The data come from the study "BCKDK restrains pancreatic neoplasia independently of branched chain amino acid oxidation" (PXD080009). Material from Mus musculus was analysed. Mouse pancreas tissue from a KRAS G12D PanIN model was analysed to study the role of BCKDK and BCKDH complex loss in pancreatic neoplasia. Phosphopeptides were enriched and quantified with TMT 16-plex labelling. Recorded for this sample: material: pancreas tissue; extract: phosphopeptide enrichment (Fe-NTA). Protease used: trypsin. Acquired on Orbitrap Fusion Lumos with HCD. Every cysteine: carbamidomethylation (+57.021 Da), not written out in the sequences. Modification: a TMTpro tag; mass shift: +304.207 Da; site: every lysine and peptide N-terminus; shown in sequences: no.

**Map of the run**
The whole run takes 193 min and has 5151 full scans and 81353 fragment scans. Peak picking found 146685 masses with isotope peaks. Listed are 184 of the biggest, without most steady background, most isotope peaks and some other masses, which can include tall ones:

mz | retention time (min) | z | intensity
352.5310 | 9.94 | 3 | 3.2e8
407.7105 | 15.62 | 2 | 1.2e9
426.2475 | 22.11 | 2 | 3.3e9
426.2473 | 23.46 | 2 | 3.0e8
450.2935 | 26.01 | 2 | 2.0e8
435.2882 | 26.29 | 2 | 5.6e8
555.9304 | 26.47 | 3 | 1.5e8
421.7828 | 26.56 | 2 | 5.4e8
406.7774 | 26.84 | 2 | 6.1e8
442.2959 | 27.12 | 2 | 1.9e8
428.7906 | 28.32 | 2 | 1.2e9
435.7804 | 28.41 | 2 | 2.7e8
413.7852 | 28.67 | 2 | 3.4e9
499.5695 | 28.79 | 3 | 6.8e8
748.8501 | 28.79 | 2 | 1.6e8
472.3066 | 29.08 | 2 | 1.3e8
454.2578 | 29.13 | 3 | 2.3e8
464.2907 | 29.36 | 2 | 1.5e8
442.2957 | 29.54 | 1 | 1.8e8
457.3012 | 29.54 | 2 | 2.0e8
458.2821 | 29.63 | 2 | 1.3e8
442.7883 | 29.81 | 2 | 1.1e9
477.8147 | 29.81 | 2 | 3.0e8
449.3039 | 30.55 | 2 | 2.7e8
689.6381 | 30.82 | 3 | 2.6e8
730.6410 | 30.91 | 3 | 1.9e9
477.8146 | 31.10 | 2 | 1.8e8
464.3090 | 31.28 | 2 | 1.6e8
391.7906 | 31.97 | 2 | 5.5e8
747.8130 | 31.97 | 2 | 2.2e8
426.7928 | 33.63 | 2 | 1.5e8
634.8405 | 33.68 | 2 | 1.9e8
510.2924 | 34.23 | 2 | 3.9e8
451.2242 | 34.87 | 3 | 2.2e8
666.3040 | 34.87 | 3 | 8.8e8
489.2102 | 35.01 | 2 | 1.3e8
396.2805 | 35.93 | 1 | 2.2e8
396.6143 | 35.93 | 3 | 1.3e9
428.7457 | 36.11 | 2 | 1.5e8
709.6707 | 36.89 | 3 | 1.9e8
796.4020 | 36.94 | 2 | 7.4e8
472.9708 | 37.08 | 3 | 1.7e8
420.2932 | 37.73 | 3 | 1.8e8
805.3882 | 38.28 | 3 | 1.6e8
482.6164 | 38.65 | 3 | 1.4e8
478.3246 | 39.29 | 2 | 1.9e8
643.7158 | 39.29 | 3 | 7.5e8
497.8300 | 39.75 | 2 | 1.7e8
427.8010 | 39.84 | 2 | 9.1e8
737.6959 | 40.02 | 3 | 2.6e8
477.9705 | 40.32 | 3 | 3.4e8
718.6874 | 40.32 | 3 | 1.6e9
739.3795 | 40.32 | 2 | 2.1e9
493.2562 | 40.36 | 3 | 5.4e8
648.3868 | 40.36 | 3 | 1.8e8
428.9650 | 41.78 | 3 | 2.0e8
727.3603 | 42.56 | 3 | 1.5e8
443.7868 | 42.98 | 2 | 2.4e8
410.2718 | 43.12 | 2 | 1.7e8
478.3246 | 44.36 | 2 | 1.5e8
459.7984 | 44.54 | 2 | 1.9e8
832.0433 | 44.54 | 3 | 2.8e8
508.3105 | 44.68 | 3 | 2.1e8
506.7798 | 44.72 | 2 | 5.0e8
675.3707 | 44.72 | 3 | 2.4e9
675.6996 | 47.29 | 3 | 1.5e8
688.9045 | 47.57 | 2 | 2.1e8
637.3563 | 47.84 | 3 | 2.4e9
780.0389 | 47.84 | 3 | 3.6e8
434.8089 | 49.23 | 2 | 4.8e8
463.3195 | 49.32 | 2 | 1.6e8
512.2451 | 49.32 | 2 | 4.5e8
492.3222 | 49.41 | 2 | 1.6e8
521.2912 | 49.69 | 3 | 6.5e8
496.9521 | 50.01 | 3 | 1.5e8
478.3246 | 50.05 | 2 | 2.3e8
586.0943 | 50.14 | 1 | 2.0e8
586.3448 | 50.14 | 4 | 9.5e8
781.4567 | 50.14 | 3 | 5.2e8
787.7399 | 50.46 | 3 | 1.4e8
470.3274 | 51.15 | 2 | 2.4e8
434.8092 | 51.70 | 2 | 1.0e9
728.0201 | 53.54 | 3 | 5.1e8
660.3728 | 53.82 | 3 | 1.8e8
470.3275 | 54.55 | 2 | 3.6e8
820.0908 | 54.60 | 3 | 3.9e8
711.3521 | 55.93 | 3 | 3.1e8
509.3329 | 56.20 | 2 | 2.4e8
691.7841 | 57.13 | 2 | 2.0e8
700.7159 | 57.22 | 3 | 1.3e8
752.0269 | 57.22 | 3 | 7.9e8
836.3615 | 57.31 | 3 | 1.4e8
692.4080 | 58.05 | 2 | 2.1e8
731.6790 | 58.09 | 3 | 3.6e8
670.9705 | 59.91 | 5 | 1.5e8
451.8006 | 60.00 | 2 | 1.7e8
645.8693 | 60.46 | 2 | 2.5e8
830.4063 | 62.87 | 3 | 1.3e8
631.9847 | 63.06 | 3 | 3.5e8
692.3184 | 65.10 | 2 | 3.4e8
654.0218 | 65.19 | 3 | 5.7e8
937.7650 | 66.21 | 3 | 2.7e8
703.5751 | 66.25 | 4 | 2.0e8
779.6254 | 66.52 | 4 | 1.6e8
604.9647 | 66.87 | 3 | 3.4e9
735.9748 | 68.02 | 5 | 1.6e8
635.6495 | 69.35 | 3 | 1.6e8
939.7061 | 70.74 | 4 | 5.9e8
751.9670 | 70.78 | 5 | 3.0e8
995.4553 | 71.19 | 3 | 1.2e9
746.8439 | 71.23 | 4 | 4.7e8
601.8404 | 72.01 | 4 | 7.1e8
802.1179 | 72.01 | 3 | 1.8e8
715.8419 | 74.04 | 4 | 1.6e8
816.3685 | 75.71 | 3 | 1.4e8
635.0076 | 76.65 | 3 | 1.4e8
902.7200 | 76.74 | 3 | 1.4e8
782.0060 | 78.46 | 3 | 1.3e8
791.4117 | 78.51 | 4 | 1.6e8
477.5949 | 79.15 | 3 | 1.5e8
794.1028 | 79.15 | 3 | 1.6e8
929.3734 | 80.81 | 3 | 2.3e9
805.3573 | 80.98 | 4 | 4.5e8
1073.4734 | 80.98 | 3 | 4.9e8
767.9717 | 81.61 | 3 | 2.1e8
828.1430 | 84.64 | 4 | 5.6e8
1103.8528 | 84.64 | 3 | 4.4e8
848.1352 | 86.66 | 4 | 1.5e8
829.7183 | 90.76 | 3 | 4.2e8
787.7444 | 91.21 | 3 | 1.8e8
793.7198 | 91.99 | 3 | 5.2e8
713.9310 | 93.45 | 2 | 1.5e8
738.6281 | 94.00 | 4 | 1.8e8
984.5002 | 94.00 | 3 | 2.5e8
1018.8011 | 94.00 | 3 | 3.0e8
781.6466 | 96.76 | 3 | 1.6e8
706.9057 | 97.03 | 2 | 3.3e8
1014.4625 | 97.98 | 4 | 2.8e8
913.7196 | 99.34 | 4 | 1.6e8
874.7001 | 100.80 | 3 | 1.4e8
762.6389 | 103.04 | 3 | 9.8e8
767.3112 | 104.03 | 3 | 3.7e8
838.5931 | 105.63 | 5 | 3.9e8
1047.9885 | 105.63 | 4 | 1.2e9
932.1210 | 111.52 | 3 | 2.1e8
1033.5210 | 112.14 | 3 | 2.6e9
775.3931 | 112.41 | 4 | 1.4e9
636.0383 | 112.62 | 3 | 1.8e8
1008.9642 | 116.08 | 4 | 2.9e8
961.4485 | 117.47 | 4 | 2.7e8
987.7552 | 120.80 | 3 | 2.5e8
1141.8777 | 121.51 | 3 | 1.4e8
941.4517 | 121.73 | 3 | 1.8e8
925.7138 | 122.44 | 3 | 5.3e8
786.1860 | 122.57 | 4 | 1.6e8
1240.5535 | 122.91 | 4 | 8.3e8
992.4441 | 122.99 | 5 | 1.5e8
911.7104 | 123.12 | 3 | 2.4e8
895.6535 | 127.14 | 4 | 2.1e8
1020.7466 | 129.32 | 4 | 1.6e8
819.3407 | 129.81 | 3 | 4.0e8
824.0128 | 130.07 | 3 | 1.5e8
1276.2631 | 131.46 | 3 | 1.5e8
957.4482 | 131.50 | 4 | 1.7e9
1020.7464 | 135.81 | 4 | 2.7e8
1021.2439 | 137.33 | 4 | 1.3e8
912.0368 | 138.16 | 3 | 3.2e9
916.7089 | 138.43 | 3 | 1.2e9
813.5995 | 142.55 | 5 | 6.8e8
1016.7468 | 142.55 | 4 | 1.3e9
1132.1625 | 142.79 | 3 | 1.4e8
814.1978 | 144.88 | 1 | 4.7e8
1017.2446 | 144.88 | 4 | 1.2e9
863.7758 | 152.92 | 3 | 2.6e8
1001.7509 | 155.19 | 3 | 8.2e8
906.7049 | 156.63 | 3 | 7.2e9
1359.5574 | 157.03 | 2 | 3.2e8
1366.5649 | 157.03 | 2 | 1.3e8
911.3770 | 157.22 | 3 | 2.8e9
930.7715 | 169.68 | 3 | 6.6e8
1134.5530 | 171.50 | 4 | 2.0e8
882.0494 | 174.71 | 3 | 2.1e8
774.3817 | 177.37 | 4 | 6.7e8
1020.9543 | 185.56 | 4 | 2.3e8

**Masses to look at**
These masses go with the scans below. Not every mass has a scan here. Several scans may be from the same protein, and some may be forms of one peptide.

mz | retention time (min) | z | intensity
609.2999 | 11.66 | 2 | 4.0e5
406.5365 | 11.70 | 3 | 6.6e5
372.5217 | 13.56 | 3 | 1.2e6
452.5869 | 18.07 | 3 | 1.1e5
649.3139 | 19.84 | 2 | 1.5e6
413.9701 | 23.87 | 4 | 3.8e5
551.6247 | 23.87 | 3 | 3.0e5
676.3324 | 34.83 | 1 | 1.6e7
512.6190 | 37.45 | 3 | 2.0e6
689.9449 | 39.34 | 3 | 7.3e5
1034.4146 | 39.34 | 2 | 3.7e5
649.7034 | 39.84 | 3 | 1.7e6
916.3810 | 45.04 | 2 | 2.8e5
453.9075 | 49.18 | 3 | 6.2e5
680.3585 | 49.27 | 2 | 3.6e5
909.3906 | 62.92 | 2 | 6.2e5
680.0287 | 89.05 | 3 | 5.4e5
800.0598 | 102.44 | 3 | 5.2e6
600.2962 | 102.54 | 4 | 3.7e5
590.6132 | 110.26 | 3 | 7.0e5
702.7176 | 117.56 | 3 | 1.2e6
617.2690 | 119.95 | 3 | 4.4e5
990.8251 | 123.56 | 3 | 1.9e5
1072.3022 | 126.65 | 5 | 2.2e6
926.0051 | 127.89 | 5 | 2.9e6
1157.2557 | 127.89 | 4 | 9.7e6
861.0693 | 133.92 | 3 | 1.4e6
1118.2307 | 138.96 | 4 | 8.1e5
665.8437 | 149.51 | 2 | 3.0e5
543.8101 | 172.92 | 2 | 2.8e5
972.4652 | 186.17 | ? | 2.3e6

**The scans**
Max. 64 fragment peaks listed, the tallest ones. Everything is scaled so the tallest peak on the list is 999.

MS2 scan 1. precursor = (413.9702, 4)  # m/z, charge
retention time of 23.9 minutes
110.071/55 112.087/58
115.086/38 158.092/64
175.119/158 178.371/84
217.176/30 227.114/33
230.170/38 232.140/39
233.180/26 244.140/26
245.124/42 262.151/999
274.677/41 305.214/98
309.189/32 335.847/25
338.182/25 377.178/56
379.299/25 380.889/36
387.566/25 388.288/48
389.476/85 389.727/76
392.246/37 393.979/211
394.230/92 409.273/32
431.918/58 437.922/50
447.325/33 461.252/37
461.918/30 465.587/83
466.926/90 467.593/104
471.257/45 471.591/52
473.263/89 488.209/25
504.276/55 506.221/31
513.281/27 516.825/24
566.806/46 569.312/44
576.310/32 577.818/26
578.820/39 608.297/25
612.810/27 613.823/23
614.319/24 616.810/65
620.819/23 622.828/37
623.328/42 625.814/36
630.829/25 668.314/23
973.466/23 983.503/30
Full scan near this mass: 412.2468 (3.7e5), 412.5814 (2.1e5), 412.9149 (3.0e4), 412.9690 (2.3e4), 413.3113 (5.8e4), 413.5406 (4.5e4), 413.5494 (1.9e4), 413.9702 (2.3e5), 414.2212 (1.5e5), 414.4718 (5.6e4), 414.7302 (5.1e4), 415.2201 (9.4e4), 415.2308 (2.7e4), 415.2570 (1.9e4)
Annotation: 175.119 (y1); 262.151 (y2); 377.178 (y3); 506.221 (y4); 392.246 (b1); 274.677 (b2 2+); 158.092 (y1-NH3); 244.140 (y2-H2O); 245.124 (y2-NH3); 488.209 (y4-H2O); 461.252 (y5-NH3 2+); 504.276 (y6-H3PO4 2+); 309.189 (b3-H3PO4 2+); 389.476 (precursor-H3PO4 4+); 112.087 (immonium R-NH3); 305.214 (whole tag); 389.727 (precursor-H3PO4 4+ 13C)
Proposed peptide: SRS[Phospho]KEDSR (prob. 95%)
From: Transformer-2 protein homolog beta (Tra2b, P62996)

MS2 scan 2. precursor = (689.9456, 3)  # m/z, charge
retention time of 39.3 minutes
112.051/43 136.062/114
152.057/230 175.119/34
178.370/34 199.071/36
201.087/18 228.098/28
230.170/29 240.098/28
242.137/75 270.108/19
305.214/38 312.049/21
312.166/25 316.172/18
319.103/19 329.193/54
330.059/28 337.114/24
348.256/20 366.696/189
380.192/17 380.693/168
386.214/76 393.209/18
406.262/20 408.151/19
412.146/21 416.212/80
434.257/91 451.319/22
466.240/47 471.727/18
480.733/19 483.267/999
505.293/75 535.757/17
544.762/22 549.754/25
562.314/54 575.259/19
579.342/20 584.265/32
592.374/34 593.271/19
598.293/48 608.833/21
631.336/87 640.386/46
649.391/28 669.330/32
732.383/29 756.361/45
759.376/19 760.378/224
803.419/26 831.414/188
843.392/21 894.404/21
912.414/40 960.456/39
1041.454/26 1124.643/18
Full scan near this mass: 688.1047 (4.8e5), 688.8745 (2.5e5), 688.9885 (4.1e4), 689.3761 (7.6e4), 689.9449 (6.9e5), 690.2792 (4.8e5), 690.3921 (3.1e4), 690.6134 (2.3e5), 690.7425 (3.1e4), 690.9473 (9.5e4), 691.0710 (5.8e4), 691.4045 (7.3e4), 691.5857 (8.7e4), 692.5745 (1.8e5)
Annotation: 175.119 (y1); 329.193 (y3); 386.214 (y4); 483.267 (y5); 242.137 (y5 2+); 598.293 (y6); 669.330 (y7); 756.361 (y8); 843.392 (y9); 434.257 (b1); 505.293 (b2); 562.314 (b3); 312.166 (y3-NH3); 466.240 (y5-NH3); 912.414 (y10-H3PO4); 1041.454 (y11-H3PO4); 631.336 (b4-H3PO4); 760.378 (b5-H3PO4); 831.414 (b6-H3PO4); 960.456 (b7-H3PO4); 406.262 (a1); 201.087 (int(EA)); 270.108 (int(DPG)); 305.214 (whole tag)
Proposed peptide: EAGS[Phospho]EAES[Phospho]SSADPGPGR (prob. 90%) or EAGS[Phospho]EAESS[Phospho]SADPGPGR (prob. 10%)
From: Ribosomal RNA processing protein 1 homolog A (Rrp1, P56183)

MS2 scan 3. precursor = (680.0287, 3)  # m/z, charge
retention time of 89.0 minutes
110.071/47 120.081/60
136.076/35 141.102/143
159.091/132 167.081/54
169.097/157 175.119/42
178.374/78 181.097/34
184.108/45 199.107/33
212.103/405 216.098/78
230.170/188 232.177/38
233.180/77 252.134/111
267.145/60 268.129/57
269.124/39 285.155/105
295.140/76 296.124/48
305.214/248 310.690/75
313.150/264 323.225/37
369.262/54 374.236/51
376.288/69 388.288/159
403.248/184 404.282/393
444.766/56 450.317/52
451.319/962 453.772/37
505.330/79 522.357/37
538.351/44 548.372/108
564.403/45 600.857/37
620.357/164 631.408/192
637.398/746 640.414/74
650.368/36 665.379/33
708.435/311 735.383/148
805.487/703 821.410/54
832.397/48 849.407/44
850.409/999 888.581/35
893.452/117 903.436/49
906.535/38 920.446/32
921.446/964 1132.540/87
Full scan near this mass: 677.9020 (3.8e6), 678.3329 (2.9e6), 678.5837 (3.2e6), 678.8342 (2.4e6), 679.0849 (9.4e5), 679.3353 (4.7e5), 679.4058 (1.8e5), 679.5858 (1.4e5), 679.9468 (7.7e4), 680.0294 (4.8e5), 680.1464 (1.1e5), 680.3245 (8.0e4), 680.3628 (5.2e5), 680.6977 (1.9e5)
Annotation: 451.319 (y1); 637.398 (y2); 708.435 (y3); 805.487 (y4); 403.248 (y4 2+); 906.535 (y5); 453.772 (y5 2+); 404.282 (b1); 505.330 (b2); 620.357 (b3); 735.383 (b4); 850.409 (b5); 921.446 (b6); 1132.540 (b8); 310.690 (y2-NH3 2+); 444.766 (y5-H2O 2+); 832.397 (b5-H2O); 903.436 (b6-H2O); 376.288 (a1); 893.452 (a6); 141.102 (int(AP-CO)); 169.097 (int(AP)); 181.097 (int(TP-H2O)); 184.108 (int(PN-CO)); 199.107 (int(TP)); 212.103 (int(PN)); 216.098 (int(NT)); 295.140 (int(PNT-H2O)); 313.150 (int(PNT)); 159.091 (immonium W); 305.214 (whole tag)
Proposed peptide: VTDDDAPNTPAWK (prob. 99%)
From: Cadherin-1 (Cdh1, P09803)

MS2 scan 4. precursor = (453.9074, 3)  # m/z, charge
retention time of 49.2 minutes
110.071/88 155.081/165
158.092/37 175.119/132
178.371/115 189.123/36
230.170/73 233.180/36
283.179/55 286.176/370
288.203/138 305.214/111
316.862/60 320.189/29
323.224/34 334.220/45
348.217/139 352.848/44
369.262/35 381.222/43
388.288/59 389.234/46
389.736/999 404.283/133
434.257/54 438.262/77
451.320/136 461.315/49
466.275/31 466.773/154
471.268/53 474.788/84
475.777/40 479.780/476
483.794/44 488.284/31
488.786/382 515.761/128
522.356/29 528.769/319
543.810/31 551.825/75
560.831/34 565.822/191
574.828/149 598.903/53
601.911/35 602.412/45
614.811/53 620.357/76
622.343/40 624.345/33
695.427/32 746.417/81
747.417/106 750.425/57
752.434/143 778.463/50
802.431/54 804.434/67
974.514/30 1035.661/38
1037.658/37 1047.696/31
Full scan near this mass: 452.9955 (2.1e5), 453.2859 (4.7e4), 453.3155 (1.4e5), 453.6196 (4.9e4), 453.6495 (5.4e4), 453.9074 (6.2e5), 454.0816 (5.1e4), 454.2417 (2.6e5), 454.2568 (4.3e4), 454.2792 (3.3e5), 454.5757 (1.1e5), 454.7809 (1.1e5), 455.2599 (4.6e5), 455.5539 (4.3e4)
Annotation: 189.123 (y2); 286.176 (y3); 461.315 (b1); 695.427 (b3); 348.217 (b3 2+); 614.811 (b8 2+); 778.463 (b4-H3PO4); 389.736 (b4-H3PO4 2+); 438.262 (b5-H3PO4 2+); 488.786 (b6-H3PO4 2+); 528.769 (b6-H2O 2+); 565.822 (b8-H3PO4 2+); 155.081 (int(PG)); 110.071 (immonium H); 305.214 (whole tag)
Proposed peptide: RPHT[Phospho]PTPGI (prob. 99%)
From: Transformer-2 protein homolog beta (Tra2b, P62996)

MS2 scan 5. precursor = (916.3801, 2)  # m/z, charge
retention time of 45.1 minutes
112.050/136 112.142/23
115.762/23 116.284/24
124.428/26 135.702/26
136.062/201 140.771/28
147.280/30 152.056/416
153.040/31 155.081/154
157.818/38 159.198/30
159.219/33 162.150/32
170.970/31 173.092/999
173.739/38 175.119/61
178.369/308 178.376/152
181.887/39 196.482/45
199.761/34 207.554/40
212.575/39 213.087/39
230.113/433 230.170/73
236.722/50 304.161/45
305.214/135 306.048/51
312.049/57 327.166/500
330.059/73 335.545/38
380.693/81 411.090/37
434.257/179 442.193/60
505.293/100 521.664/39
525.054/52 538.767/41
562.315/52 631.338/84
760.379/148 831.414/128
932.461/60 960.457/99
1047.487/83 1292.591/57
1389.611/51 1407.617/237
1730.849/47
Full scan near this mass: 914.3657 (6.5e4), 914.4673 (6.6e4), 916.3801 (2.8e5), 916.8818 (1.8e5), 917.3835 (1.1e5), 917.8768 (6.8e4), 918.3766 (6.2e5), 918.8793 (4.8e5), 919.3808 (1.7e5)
Against scan 2, the neutral mass is about 236.07 Da lighter. The peaks in common include that scan's b1, b2 and b3.
Annotation: 173.092 (y2); 230.113 (y3); 327.166 (y4); 442.193 (y5); 434.257 (b1); 505.293 (b2); 562.315 (b3); 155.081 (y2-H2O); 631.338 (b4-H3PO4); 760.379 (b5-H3PO4); 831.414 (b6-H3PO4); 960.457 (b7-H3PO4); 1047.487 (b8-H3PO4); 1292.591 (b11-H3PO4); 1407.617 (b12-H3PO4); 213.087 (int(DP)); 305.214 (whole tag)
Proposed peptide: EAGS[Phospho]EAESSSADPGPG (prob. 98%)
From: Ribosomal RNA processing protein 1 homolog A (Rrp1, P56183)

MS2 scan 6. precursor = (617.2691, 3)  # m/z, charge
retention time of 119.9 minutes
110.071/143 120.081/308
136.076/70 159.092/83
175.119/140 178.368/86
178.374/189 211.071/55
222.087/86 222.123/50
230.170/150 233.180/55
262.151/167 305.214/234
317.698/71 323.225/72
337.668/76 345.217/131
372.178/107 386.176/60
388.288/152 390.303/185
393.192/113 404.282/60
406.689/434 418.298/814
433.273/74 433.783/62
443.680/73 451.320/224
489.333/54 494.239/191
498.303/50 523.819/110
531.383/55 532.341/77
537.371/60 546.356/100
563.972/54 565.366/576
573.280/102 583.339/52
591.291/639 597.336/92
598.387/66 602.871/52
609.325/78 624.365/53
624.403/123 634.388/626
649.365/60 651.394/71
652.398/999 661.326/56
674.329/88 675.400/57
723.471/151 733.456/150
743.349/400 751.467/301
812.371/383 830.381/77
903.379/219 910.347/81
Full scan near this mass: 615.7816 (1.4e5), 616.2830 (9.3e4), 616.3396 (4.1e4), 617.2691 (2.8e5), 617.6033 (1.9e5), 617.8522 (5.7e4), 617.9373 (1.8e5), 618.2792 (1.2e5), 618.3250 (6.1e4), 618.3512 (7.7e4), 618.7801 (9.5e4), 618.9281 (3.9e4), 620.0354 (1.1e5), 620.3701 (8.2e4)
Annotation: 175.119 (y1); 262.151 (y2); 393.192 (y3); 494.239 (y4); 591.291 (y5); 418.298 (b1); 565.366 (b2); 652.398 (b3); 751.467 (b4); 573.280 (y5-H2O); 674.329 (y6-H3PO4); 337.668 (y6-H3PO4 2+); 634.388 (b3-H2O); 733.456 (b4-H2O); 390.303 (a1); 537.371 (a2); 624.403 (a3); 723.471 (a4); 120.081 (immonium F); 305.214 (whole tag)
Proposed peptide: LFSVCS[Phospho]T[Phospho]PTMSR (prob. 99%)
From: TATA element modulatory factor (Tmf1, B9EKI3)

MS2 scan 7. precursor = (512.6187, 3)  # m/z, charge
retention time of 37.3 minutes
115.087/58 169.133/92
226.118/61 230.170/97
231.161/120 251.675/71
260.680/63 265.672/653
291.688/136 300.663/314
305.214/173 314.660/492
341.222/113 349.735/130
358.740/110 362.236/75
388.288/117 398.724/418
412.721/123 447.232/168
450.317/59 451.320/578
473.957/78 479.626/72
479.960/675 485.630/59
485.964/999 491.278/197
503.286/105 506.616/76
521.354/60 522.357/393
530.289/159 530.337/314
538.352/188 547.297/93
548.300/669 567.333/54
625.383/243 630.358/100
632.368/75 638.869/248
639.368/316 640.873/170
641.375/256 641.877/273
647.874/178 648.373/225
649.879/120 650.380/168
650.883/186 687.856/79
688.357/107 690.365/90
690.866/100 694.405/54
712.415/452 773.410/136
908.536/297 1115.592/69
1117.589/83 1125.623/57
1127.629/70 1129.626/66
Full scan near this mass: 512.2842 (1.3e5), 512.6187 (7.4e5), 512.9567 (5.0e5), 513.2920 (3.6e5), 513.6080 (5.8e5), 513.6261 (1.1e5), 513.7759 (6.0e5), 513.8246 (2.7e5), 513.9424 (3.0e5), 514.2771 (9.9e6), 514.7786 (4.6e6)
Annotation: 451.320 (y1); 538.352 (y2); 625.383 (y3); 712.415 (y4); 908.536 (y6); 231.161 (b1 2+); 314.660 (b2 2+); 412.721 (b4 2+); 694.405 (y4-H2O); 530.337 (b2-H3PO4); 265.672 (b2-H3PO4 2+); 447.232 (b5-H2O 2+); 479.960 (precursor-H3PO4 3+); 506.616 (precursor-H2O 3+); 305.214 (whole tag)
Proposed peptide: RS[Phospho]PVSSSK (prob. 99%)
From: RAP250 (Rap250, Q71E74)

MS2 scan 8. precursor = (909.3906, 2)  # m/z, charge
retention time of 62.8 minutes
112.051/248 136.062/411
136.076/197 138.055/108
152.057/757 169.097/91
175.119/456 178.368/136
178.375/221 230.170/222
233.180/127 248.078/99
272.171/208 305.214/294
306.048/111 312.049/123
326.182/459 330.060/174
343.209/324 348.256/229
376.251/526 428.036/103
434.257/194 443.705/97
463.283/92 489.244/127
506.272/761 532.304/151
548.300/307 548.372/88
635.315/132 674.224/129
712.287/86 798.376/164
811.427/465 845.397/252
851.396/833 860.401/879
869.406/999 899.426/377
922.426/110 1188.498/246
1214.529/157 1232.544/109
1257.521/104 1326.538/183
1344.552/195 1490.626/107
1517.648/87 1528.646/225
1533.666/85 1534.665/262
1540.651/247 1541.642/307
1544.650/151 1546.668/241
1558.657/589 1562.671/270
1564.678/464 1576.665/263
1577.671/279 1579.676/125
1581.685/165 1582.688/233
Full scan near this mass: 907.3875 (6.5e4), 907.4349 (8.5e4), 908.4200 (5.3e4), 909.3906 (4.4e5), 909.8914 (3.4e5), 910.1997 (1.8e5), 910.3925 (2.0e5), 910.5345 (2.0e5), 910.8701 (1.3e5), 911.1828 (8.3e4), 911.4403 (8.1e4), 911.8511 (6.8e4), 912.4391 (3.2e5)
Annotation: 175.119 (y1); 343.209 (y3); 506.272 (y4); 635.315 (y5); 798.376 (y6); 899.426 (y7); 1188.498 (y9); 376.251 (b1); 463.283 (b2); 326.182 (y3-NH3); 489.244 (y4-NH3); 1257.521 (y10-H3PO4); 1344.552 (y11-H3PO4); 532.304 (b3-H3PO4); 922.426 (b6-H3PO4); 1214.529 (b8-H3PO4); 348.256 (a1); 860.401 (precursor-H3PO4 2+); 136.076 (immonium Y); 305.214 (whole tag)
Proposed peptide: ASS[Phospho]CETYEYPAR (prob. 99%)
From: GRB2-associated-binding protein 2 (Gab2, Q9Z1S8)

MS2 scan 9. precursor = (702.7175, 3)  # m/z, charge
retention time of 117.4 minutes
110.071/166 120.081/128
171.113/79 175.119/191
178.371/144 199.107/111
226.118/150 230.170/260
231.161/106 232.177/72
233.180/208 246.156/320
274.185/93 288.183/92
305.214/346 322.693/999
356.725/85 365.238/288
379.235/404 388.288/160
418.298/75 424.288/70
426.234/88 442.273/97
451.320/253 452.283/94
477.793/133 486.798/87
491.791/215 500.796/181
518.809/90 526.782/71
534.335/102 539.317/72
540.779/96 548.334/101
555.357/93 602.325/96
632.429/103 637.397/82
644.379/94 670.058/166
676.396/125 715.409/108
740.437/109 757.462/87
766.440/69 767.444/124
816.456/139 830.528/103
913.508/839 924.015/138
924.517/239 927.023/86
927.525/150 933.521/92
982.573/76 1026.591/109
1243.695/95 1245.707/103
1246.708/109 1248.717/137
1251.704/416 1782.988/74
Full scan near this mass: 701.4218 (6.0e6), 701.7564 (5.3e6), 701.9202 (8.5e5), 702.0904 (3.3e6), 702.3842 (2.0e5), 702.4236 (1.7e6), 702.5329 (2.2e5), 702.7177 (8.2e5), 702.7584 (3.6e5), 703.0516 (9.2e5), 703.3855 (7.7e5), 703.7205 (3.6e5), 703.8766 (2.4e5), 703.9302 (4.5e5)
Annotation: 175.119 (y1); 246.156 (y2); 602.325 (y5); 715.409 (y6); 816.456 (y7); 913.508 (y8); 1026.591 (y9); 1251.704 (y11); 231.161 (b1 2+); 288.183 (b2 2+); 540.779 (b6 2+); 644.379 (b3-H3PO4); 322.693 (b3-H3PO4 2+); 757.462 (b4-H3PO4); 379.235 (b4-H3PO4 2+); 982.573 (b6-H3PO4); 491.791 (b6-H3PO4 2+); 548.334 (b7-H3PO4 2+); 670.058 (precursor-H3PO4 3+); 171.113 (int(PT-CO)); 199.107 (int(PT)); 226.118 (int(PQ)); 426.234 (int(PTLN)); 452.283 (int(LPQI)); 539.317 (int(PTLNL)); 305.214 (whole tag)
Proposed peptide: RNS[Phospho]LPQIPTLNLEAR (prob. 99%)
From: Protein-tyrosine kinase 2-beta (Ptk2b, Q9QVP9)

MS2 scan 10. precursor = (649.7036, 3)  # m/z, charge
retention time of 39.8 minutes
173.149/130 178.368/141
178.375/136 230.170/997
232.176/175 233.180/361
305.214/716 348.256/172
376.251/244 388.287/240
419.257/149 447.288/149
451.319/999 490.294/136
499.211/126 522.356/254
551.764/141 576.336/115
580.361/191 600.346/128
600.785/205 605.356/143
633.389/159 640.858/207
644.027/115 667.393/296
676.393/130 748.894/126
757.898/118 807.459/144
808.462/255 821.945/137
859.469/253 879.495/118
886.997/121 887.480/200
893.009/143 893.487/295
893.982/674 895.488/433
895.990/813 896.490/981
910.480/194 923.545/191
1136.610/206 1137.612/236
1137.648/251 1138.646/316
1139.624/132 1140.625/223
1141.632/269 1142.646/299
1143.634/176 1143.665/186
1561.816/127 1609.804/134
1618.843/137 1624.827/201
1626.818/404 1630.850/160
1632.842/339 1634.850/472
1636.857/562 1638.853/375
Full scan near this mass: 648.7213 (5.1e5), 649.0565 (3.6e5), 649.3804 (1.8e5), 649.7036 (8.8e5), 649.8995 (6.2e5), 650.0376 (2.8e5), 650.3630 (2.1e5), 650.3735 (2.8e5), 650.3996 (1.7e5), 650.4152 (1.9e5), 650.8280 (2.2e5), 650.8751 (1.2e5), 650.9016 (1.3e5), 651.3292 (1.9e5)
Annotation: 451.319 (y1); 580.361 (y2); 667.393 (y3); 910.480 (y5); 576.336 (b5 2+); 640.858 (b6 2+); 748.894 (b8 2+); 644.027 (precursor-NH3 3+); 305.214 (whole tag)
Proposed peptide: GKNENESEK (prob. 90%)
From: Eukaryotic translation initiation factor 1A, X-chromosomal (Eif1ax, Q8BMJ3) (or a close relative)

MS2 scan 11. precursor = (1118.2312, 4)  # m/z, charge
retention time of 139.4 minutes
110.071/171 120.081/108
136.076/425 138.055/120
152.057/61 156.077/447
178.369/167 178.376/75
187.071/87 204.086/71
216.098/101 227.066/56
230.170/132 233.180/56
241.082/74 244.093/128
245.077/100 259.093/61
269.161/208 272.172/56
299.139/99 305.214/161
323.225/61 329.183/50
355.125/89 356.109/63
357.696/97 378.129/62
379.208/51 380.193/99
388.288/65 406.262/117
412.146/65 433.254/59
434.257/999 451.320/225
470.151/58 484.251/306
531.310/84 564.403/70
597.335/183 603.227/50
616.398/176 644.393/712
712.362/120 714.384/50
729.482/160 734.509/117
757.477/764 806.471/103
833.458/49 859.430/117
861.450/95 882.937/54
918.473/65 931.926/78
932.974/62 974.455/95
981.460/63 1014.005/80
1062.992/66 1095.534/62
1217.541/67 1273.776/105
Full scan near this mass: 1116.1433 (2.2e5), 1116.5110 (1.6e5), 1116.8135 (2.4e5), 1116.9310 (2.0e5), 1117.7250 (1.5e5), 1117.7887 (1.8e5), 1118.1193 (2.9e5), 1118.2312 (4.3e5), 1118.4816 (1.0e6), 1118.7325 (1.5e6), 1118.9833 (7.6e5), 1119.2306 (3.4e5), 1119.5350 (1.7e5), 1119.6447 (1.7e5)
Annotation: 156.077 (y1); 269.161 (y2); 484.251 (y4); 597.335 (y5); 712.362 (y6); 859.430 (y7); 974.455 (y8); 1217.541 (y10); 434.257 (b1); 531.310 (b2); 644.393 (b3); 757.477 (b4); 931.926 (b13 2+); 981.460 (b14 2+); 1062.992 (b15 2+); 379.208 (y3-H2O); 380.193 (y3-NH3); 882.937 (b13-H3PO4 2+); 1014.005 (b15-H3PO4 2+); 1095.534 (b16-H3PO4 2+); 406.262 (a1); 616.398 (a3); 729.482 (a4); 187.071 (int(EG)); 216.098 (int(SQ)); 227.066 (int(DE-H2O)); 241.082 (int(EE-H2O)); 244.093 (int(DQ)); 245.077 (int(DE)); 259.093 (int(EE)); 329.183 (int(LSQ)); 378.129 (int(DFD)); 110.071 (immonium H); 120.081 (immonium F); 136.076 (immonium Y); 305.214 (whole tag)
Proposed peptide: EPLLPPDDDT[Phospho]RDNVYYYDEEGGGEEDQDFDLSQLH (prob. 90%)
From: Cadherin-1 (Cdh1, P09803)

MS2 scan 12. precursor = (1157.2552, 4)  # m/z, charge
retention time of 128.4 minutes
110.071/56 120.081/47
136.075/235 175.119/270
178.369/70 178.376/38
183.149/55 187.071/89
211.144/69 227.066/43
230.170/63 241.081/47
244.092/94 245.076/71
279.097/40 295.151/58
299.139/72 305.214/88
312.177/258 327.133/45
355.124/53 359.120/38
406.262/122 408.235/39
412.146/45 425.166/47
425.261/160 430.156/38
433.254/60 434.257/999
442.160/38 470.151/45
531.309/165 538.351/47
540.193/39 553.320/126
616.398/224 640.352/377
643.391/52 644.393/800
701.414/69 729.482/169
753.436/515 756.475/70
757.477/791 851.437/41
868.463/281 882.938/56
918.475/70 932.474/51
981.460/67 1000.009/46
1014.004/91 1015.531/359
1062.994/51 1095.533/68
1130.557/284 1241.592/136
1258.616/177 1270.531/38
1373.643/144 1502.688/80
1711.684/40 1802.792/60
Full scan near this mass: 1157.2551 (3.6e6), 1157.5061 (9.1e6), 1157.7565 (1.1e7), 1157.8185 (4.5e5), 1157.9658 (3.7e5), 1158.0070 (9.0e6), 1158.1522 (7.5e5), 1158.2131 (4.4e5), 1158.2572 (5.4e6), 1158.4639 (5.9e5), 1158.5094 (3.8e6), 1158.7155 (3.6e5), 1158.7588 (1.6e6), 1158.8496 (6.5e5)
Against scan 11, this peptide measures about 156.10 Da heavier. Recurring here: that scan's b1, b2, b3, b4, b14 2+ and b15 2+. Moved by the same mass: scan 11's y1 to 312.177 (y2 here), y2 to 425.261 (y3 here), y4 to 640.352 (y5 here), y5 to 753.436 (y6 here), y6 to 868.463 (y7 here).
Annotation: 175.119 (y1); 312.177 (y2); 425.261 (y3); 553.320 (y4); 640.352 (y5); 753.436 (y6); 868.463 (y7); 1015.531 (y8); 1130.557 (y9); 1258.616 (y10); 1373.643 (y11); 1502.688 (y12); 1802.792 (y16); 434.257 (b1); 531.309 (b2); 644.393 (b3); 757.477 (b4); 981.460 (b14 2+); 1062.994 (b15 2+); 295.151 (y2-NH3); 408.235 (y3-NH3); 851.437 (y7-NH3); 1241.592 (y10-NH3); 882.938 (b13-H3PO4 2+); 932.474 (b14-H3PO4 2+); 1014.004 (b15-H3PO4 2+); 1095.533 (b16-H3PO4 2+); 406.262 (a1); 616.398 (a3); 729.482 (a4); 183.149 (int(PL-CO)); 187.071 (int(EG)); 211.144 (int(PL)); 227.066 (int(DE-H2O)); 244.092 (int(DQ)); 245.076 (int(DE)); 279.097 (int(YD)); 299.139 (int(YY-CO)); 327.133 (int(YY)); 359.120 (int(DQD)); 425.166 (int(PPDD)); 442.160 (int(YYD)); 540.193 (int(PPDDD)); 110.071 (immonium H); 120.081 (immonium F); 136.075 (immonium Y); 305.214 (whole tag)
Proposed peptide: EPLLPPDDDT[Phospho]RDNVYYYDEEGGGEEDQDFDLSQLHR (prob. 99%)
From: Cadherin-1 (Cdh1, P09803)

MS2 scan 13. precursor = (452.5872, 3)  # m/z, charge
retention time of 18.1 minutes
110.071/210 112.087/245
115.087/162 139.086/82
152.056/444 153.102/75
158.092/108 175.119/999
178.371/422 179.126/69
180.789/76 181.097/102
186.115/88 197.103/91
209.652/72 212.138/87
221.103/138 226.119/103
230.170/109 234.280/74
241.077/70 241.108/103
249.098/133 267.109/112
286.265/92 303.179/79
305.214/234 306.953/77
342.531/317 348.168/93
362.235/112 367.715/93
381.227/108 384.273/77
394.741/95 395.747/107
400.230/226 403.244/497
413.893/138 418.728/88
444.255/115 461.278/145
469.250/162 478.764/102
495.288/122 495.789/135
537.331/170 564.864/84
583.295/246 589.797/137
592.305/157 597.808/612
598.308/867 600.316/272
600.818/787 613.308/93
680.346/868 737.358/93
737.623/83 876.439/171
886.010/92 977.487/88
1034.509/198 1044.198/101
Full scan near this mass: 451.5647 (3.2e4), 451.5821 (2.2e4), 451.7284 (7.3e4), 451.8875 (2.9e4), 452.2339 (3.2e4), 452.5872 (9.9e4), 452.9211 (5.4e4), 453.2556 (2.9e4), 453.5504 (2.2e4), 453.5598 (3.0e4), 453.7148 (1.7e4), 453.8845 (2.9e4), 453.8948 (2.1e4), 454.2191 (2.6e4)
Annotation: 175.119 (y1); 303.179 (y2); 400.230 (y3); 469.250 (y4); 583.295 (y5); 680.346 (y6); 418.728 (y7 2+); 362.235 (b1); 444.255 (b6 2+); 478.764 (b7 2+); 158.092 (y1-NH3); 876.439 (y8-NH3); 977.487 (y9-NH3); 112.087 (immonium R-NH3); 305.214 (whole tag)
Proposed peptide: GTGRPNS[Dehydrated]PQR (prob. 90%)
From: CD2 antigen cytoplasmic tail-binding protein 2 (Cd2bp2, Q9CWK3)

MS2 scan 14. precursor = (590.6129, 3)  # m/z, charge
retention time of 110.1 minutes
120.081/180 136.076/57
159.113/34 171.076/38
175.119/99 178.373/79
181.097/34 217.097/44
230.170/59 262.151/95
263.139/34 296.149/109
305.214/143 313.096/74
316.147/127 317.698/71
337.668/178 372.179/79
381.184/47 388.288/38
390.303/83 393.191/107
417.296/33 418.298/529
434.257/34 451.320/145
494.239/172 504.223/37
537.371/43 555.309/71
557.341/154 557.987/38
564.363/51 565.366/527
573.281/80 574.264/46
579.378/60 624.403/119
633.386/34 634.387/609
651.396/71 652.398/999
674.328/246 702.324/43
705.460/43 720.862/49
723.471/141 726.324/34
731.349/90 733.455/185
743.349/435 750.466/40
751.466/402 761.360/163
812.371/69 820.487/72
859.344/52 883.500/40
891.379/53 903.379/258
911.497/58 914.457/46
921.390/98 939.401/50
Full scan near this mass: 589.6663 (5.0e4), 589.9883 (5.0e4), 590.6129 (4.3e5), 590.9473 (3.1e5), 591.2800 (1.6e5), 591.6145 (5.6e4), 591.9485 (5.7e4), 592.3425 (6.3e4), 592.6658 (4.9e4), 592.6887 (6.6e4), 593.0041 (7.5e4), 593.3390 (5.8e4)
Against scan 6, the neutral mass is about 79.97 Da lighter. Shared peaks include that scan's b1, b2, b3, b4, y1, y2, y3 and y4.
Annotation: 175.119 (y1); 262.151 (y2); 393.191 (y3); 494.239 (y4); 296.149 (y5 2+); 859.344 (y7); 418.298 (b1); 565.366 (b2); 652.398 (b3); 751.466 (b4); 911.497 (b5); 573.281 (y5-H2O); 574.264 (y5-NH3); 674.328 (y6-H3PO4); 337.668 (y6-H3PO4 2+); 761.360 (y7-H3PO4); 381.184 (y7-H3PO4 2+); 921.390 (y8-H3PO4); 634.387 (b3-H2O); 733.455 (b4-H2O); 390.303 (a1); 537.371 (a2); 624.403 (a3); 723.471 (a4); 883.500 (a5); 120.081 (immonium F); 305.214 (whole tag)
Proposed peptide: LFSVCST[Phospho]PTMSR (prob. 98%)
From: TATA element modulatory factor (Tmf1, B9EKI3)

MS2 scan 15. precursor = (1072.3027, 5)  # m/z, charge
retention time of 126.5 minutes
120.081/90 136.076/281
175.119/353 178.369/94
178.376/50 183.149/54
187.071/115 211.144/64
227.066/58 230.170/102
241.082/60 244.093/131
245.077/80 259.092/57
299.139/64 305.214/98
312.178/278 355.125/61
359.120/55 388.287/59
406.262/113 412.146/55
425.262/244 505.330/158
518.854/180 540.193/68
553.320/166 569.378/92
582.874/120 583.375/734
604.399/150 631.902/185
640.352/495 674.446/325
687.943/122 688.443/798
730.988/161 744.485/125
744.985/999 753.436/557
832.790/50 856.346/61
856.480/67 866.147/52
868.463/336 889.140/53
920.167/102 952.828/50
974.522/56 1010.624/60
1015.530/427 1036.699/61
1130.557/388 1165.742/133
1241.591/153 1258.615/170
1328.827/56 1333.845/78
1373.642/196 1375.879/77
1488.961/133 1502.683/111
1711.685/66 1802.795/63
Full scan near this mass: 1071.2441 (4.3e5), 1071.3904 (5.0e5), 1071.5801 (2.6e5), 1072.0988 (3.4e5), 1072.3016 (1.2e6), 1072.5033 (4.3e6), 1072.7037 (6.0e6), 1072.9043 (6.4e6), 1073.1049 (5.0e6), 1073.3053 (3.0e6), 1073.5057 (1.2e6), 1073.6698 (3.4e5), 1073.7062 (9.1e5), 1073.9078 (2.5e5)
Relative to scan 12, this peptide measures about 731.49 Da heavier. The peaks in common include that scan's y6, y7, y8, y9, y10, y11, y12 and y16. Shifted by that mass: that scan's b1 to 1165.742 (b5 here), b3 to 1375.879 (b7 here), b4 to 1488.961 (b8 here).
Annotation: 175.119 (y1); 312.178 (y2); 425.262 (y3); 553.320 (y4); 640.352 (y5); 753.436 (y6); 868.463 (y7); 1015.530 (y8); 1130.557 (y9); 1258.615 (y10); 1373.642 (y11); 1502.683 (y12); 1802.795 (y16); 406.262 (b1); 505.330 (b2); 604.399 (b3); 1036.699 (b4); 518.854 (b4 2+); 1165.742 (b5); 583.375 (b5 2+); 631.902 (b6 2+); 1375.879 (b7); 688.443 (b7 2+); 1488.961 (b8); 744.985 (b8 2+); 952.828 (b19 3+); 1241.591 (y10-NH3); 183.149 (int(PL-CO)); 187.071 (int(EG)); 211.144 (int(PL)); 227.066 (int(DE-H2O)); 241.082 (int(EE-H2O)); 244.093 (int(DQ)); 245.077 (int(DE)); 259.092 (int(EE)); 359.120 (int(DQD)); 540.193 (int(PPDDD)); 120.081 (immonium F); 136.076 (immonium Y); 305.214 (whole tag)
Proposed peptide: TVVKEPLLPPDDDT[Phospho]RDNVYYYDEEGGGEEDQDFDLSQLHR (prob. 70%) or TVVKEPLLPPDDDTRDNVYYY[Phospho]DEEGGGEEDQDFDLSQLHR (prob. 10%) or TVVKEPLLPPDDDTRDNVY[Phospho]YYDEEGGGEEDQDFDLSQLHR (prob. 10%) or TVVKEPLLPPDDDTRDNVYY[Phospho]YDEEGGGEEDQDFDLSQLHR (prob. 10%)
From: Cadherin-1 (Cdh1, P09803)

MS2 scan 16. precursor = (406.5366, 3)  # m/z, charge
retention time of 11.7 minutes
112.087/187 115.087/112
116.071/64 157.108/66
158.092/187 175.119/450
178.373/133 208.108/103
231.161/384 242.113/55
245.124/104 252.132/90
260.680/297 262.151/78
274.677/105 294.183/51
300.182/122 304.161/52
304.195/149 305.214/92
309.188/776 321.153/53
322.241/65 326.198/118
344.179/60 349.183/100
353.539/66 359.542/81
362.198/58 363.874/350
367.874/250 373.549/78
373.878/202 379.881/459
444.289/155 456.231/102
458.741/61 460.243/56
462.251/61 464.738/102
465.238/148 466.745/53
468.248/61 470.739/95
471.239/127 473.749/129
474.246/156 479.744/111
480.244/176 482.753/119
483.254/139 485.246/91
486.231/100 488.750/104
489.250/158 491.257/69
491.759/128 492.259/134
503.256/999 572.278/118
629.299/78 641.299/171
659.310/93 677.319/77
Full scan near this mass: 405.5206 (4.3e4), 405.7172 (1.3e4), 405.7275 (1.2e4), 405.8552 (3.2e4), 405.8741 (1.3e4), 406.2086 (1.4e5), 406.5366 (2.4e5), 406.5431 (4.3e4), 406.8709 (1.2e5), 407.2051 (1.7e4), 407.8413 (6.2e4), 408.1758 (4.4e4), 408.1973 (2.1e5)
Annotation: 175.119 (y1); 262.151 (y2); 349.183 (y3); 503.256 (y5); 252.132 (y5 2+); 231.161 (b1 2+); 274.677 (b2 2+); 157.108 (y1-H2O); 158.092 (y1-NH3); 245.124 (y2-NH3); 485.246 (y5-H2O); 486.231 (y5-NH3); 572.278 (y6-H3PO4); 659.310 (y7-H3PO4); 309.188 (b3-H3PO4 2+); 373.878 (precursor-H3PO4 3+); 242.113 (int(PGS)); 112.087 (immonium R-NH3); 305.214 (whole tag)
Proposed peptide: RSS[Phospho]PGSSR (prob. 98%)
From: RAP250 (Rap250, Q71E74)

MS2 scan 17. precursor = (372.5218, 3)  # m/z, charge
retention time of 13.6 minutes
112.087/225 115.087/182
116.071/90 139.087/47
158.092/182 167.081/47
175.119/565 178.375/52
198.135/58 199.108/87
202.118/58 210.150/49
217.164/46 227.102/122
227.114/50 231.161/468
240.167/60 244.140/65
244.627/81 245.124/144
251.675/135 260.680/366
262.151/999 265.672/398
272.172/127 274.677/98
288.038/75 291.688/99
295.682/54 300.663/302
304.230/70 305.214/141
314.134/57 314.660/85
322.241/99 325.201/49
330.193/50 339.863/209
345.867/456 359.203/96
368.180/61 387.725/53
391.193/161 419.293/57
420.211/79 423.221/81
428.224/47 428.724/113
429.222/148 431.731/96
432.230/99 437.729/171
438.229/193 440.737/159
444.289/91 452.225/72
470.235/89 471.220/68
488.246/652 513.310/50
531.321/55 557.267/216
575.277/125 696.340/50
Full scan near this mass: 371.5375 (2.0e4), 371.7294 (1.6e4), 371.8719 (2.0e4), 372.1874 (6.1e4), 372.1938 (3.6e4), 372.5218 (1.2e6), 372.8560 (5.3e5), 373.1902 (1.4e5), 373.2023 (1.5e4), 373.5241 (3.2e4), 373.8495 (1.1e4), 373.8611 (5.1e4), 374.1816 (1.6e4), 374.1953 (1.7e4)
Annotation: nothing assigned
Proposed peptide: unknown

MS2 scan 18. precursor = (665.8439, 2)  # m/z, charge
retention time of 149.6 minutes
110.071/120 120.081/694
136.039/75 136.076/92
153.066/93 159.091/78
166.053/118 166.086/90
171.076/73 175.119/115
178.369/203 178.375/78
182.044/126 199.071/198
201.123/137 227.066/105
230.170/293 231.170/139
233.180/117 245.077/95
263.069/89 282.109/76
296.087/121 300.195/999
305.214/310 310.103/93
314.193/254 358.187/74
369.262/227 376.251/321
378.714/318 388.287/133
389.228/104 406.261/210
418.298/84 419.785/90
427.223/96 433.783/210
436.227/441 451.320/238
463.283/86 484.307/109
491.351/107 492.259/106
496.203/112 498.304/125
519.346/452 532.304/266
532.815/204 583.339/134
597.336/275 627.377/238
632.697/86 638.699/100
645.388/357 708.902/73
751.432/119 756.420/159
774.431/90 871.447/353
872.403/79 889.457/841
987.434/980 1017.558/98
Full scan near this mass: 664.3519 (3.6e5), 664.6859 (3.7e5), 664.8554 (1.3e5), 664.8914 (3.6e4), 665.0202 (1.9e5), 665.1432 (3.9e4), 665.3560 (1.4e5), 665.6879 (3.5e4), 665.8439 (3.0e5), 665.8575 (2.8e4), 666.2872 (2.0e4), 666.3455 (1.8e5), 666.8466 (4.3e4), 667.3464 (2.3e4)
Annotation: 231.170 (y2); 376.251 (b1); 463.283 (b2); 872.403 (b5); 987.434 (b6); 532.304 (b3-H3PO4); 645.388 (b4-H3PO4); 774.431 (b5-H3PO4); 889.457 (b6-H3PO4); 305.214 (whole tag)
Proposed peptide: ASS[Phospho]LEDLVL (prob. 99%)
From: Superkiller complex protein 2 (Skic2, Q6NZR5)

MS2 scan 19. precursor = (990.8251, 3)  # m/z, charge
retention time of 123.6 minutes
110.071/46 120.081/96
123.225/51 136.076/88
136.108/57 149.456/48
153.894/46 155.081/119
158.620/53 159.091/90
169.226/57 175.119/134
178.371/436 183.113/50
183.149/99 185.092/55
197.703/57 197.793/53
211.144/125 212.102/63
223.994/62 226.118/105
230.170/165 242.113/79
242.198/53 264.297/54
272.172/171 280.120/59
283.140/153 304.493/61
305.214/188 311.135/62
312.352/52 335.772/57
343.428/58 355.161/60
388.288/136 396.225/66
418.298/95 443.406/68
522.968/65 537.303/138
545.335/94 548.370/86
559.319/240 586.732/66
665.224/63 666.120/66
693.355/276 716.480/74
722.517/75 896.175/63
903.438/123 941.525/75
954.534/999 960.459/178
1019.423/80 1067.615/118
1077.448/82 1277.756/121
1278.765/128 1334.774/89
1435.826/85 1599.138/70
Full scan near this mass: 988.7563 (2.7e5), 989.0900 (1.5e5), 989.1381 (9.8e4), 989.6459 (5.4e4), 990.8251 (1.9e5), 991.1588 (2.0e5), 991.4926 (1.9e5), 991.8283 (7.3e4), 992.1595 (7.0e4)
Annotation: 175.119 (y1); 559.319 (y5); 954.534 (y10); 1067.615 (y11); 1277.756 (y13); 1334.774 (y14); 1435.826 (y15); 537.303 (b2); 1019.423 (b6); 693.355 (b4-H3PO4); 212.102 (int(PGG)); 242.113 (int(GPS)); 283.140 (int(PGGA)); 396.225 (int(PGGAL)); 305.214 (whole tag); 1278.765 (y13 13C)
Proposed peptide: MTSS[Phospho]PMGPSSTSTGPILPGGALPTSVR (prob. 70%) or MTS[Phospho]SPMGPSSTSTGPILPGGALPTSVR (prob. 15%)
From: RAP250 (Rap250, Q71E74)

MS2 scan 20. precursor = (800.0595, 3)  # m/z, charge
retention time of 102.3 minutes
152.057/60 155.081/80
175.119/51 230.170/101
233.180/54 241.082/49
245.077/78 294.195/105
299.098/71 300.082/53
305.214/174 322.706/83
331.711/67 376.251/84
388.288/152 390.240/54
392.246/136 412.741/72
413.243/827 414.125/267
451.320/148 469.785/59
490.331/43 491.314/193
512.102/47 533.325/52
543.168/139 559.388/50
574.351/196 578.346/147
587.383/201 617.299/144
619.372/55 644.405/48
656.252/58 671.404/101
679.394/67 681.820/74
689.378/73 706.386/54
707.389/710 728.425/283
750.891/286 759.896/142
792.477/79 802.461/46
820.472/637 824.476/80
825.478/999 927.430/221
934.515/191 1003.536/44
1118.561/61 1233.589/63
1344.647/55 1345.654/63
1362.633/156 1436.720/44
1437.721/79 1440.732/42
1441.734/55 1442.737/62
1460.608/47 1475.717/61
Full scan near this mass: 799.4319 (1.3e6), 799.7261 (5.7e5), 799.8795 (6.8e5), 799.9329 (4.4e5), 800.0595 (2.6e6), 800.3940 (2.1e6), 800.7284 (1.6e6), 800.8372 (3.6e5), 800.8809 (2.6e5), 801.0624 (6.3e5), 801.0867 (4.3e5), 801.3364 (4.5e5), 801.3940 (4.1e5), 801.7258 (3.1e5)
Annotation: 671.404 (y3); 728.425 (y4); 825.478 (y5); 413.243 (y5 2+); 469.785 (y6 2+); 392.246 (b1); 491.314 (b2); 578.346 (b3); 707.389 (b4); 820.472 (b5); 934.515 (b6); 1460.608 (b10); 689.378 (b4-H2O); 802.461 (b5-H2O); 1003.536 (b7-H3PO4); 1118.561 (b8-H3PO4); 1233.589 (b9-H3PO4); 1362.633 (b10-H3PO4); 1475.717 (b11-H3PO4); 679.394 (a4); 792.477 (a5); 155.081 (int(PG)); 245.077 (int(DE)); 490.331 (int(GK)); 512.102 (int(NS[Phospho]DD)); 587.383 (int(PGK)); 644.405 (int(PGKG)); 305.214 (whole tag)
Proposed peptide: SVSEINS[Phospho]DDELPGKGY (prob. 99%)
From: TATA element modulatory factor (Tmf1, B9EKI3)

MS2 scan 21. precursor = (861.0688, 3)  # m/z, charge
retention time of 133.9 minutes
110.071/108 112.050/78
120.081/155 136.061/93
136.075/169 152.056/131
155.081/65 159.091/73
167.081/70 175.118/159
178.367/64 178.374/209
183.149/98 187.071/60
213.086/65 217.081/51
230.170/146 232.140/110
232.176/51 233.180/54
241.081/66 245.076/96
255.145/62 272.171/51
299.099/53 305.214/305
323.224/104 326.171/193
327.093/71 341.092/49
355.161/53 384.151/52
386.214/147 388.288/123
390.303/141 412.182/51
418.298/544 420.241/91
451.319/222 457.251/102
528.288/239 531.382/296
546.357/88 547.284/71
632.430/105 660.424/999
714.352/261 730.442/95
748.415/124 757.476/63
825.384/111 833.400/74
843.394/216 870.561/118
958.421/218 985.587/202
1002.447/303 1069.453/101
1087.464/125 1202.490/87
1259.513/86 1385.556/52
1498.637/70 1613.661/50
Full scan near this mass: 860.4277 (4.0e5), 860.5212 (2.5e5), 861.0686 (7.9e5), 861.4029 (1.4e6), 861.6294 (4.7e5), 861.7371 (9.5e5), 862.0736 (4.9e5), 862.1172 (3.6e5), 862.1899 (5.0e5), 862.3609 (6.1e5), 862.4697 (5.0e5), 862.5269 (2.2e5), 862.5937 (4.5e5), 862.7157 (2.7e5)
Annotation: 175.118 (y1); 272.171 (y2); 386.214 (y4); 457.251 (y5); 528.288 (y6); 714.352 (y8); 843.394 (y9); 958.421 (y10); 1087.464 (y11); 1202.490 (y12); 1259.513 (y13); 418.298 (b1); 531.382 (b2); 660.424 (b3); 757.476 (b4); 870.561 (b5); 985.587 (b6); 255.145 (y2-NH3); 825.384 (y9-H2O); 1069.453 (y11-H2O); 1385.556 (y15-H3PO4); 1498.637 (y16-H3PO4); 1613.661 (y17-H3PO4); 390.303 (a1); 632.430 (a3); 155.081 (int(GP)); 187.071 (int(EG)); 217.081 (int(DE-CO)); 245.076 (int(DE)); 326.171 (int(PLD)); 305.214 (whole tag)
Proposed peptide: LLEPLDLS[Phospho]GGDEDEGEAAGGPR (prob. 99%)
From: Superkiller complex protein 2 (Skic2, Q6NZR5)

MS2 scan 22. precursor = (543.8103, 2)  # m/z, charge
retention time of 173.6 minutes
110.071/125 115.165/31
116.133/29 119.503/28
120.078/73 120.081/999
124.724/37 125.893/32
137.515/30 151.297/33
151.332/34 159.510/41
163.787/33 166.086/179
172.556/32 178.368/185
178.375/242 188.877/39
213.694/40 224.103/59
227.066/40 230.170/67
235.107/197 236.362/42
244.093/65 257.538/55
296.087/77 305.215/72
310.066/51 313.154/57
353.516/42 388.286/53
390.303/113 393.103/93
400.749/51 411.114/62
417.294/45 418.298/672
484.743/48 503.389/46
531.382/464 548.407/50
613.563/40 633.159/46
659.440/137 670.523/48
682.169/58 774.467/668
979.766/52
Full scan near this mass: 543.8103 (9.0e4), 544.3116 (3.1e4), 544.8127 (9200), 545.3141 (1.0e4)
Annotation: 166.086 (y1); 313.154 (y2); 418.298 (b1); 531.382 (b2); 774.467 (b5); 390.303 (a1); 503.389 (a2); 244.093 (int(GEG)); 120.081 (immonium F); 305.215 (whole tag)
Proposed peptide: ILGEGFF (prob. 85%)
From: Protein-tyrosine kinase 2-beta (Ptk2b, Q9QVP9)

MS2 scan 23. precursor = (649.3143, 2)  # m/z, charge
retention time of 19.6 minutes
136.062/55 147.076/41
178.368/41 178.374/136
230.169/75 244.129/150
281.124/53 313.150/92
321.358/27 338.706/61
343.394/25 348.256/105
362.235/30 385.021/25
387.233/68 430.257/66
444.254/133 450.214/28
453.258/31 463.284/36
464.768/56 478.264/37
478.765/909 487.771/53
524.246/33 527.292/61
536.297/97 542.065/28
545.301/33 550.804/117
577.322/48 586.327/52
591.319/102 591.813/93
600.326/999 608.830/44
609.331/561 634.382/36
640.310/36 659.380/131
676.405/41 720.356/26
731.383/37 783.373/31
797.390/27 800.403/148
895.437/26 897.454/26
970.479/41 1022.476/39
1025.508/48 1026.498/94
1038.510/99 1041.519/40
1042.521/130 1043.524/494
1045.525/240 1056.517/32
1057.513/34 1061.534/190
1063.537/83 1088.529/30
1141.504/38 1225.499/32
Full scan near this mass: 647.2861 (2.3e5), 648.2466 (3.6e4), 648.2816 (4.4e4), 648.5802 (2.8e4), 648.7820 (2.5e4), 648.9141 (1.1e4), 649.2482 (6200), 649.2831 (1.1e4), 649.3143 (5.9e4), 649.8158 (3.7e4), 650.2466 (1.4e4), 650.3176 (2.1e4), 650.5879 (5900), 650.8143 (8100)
Annotation: 147.076 (y1); 244.129 (y2); 362.235 (b1); 463.284 (b2); 676.405 (b4); 338.706 (b4 2+); 387.233 (b5 2+); 444.254 (b6 2+); 313.150 (y3-H3PO4); 524.246 (y5-H3PO4); 659.380 (b4-NH3); 478.765 (b7-H3PO4 2+); 527.292 (b8-H3PO4 2+); 600.326 (precursor-H3PO4 2+); 640.310 (precursor-H2O 2+)
Proposed peptide: GTGRPNS[Phospho]PQ (prob. 99%)
From: CD2 antigen cytoplasmic tail-binding protein 2 (Cd2bp2, Q9CWK3)

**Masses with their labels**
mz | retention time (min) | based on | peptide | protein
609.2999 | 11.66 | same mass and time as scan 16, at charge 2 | RSS[Phospho]PGSSR | Rap250
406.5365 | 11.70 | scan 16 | RSS[Phospho]PGSSR | Rap250
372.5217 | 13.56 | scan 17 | unknown | -
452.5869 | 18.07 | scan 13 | GTGRPNS[Dehydrated]PQR | Cd2bp2
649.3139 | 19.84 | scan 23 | GTGRPNS[Phospho]PQ | Cd2bp2
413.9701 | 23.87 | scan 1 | SRS[Phospho]KEDSR | Tra2b
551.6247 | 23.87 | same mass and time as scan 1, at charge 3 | SRS[Phospho]KEDSR | Tra2b
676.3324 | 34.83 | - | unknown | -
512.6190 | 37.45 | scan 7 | RS[Phospho]PVSSSK | Rap250
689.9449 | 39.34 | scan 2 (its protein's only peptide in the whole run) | EAGS[Phospho]EAES[Phospho]SSADPGPGR (site uncertain) | Rrp1 (rests on one peptide)
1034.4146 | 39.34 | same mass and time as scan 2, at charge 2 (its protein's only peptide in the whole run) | EAGS[Phospho]EAES[Phospho]SSADPGPGR (site uncertain) | Rrp1 (rests on one peptide)
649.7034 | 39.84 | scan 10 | GKNENESEK | Eif1ax (or a close relative)
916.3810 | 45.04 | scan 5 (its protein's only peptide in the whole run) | EAGS[Phospho]EAESSSADPGPG | Rrp1 (rests on one peptide)
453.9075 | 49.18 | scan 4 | RPHT[Phospho]PTPGI | Tra2b
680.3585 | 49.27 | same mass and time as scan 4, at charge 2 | RPHT[Phospho]PTPGI | Tra2b
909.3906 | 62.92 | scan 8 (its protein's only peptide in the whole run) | ASS[Phospho]CETYEYPAR | Gab2 (rests on one peptide)
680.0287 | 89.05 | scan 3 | VTDDDAPNTPAWK | Cdh1
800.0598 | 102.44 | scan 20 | SVSEINS[Phospho]DDELPGKGY | Tmf1
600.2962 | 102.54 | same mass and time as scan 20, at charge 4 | SVSEINS[Phospho]DDELPGKGY | Tmf1
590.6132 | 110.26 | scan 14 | LFSVCST[Phospho]PTMSR | Tmf1
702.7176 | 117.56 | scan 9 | RNS[Phospho]LPQIPTLNLEAR | Ptk2b
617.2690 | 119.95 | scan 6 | LFSVCS[Phospho]T[Phospho]PTMSR | Tmf1
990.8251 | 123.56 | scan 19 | MTSS[Phospho]PMGPSSTSTGPILPGGALPTSVR (site uncertain) | Rap250
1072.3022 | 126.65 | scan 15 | TVVKEPLLPPDDDT[Phospho]RDNVYYYDEEGGGEEDQDFDLSQLHR (site uncertain) | Cdh1
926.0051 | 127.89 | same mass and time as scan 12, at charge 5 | EPLLPPDDDT[Phospho]RDNVYYYDEEGGGEEDQDFDLSQLHR | Cdh1
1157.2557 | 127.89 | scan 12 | EPLLPPDDDT[Phospho]RDNVYYYDEEGGGEEDQDFDLSQLHR | Cdh1
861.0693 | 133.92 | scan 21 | LLEPLDLS[Phospho]GGDEDEGEAAGGPR | Skic2
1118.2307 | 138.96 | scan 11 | EPLLPPDDDT[Phospho]RDNVYYYDEEGGGEEDQDFDLSQLH | Cdh1
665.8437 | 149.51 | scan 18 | ASS[Phospho]LEDLVL | Skic2
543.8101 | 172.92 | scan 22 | ILGEGFF | Ptk2b
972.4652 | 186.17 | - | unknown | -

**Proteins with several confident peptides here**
- Scans 1 and 4: 2 peptides of Transformer-2 protein homolog beta (Tra2b, P62996). These scans cover residues 37-44 and 198-206 of its 288 residues.
- Scans 2 and 5: 2 peptides of Ribosomal RNA processing protein 1 homolog A (Rrp1, P56183). These scans cover residues 431-447 of its 494 residues.
- Scans 3, 11, 12 and 15: 4 peptides of Cadherin-1 (Cdh1, P09803). These scans cover residues 400-412 and 737-776 of its 884 residues.
- Scans 6, 14 and 20: 2 peptides of TATA element modulatory factor (Tmf1, B9EKI3). These scans cover residues 334-349 and 921-932 of its 1091 residues.
- Scans 7, 16 and 19: 3 peptides of RAP250 (Rap250, Q71E74). These scans cover residues 1121-1128, 1597-1604 and 1678-1704 of its 1753 residues.
- Scans 9 and 22: 2 peptides of Protein-tyrosine kinase 2-beta (Ptk2b, Q9QVP9). These scans cover residues 373-387 and 430-436 of its 1009 residues.
- Scans 13 and 23: 2 peptides of CD2 antigen cytoplasmic tail-binding protein 2 (Cd2bp2, Q9CWK3). These scans cover residues 190-199 of its 342 residues.
- Scans 18 and 21: 2 peptides of Superkiller complex protein 2 (Skic2, Q6NZR5). These scans cover residues 214-235 and 251-259 of its 1244 residues.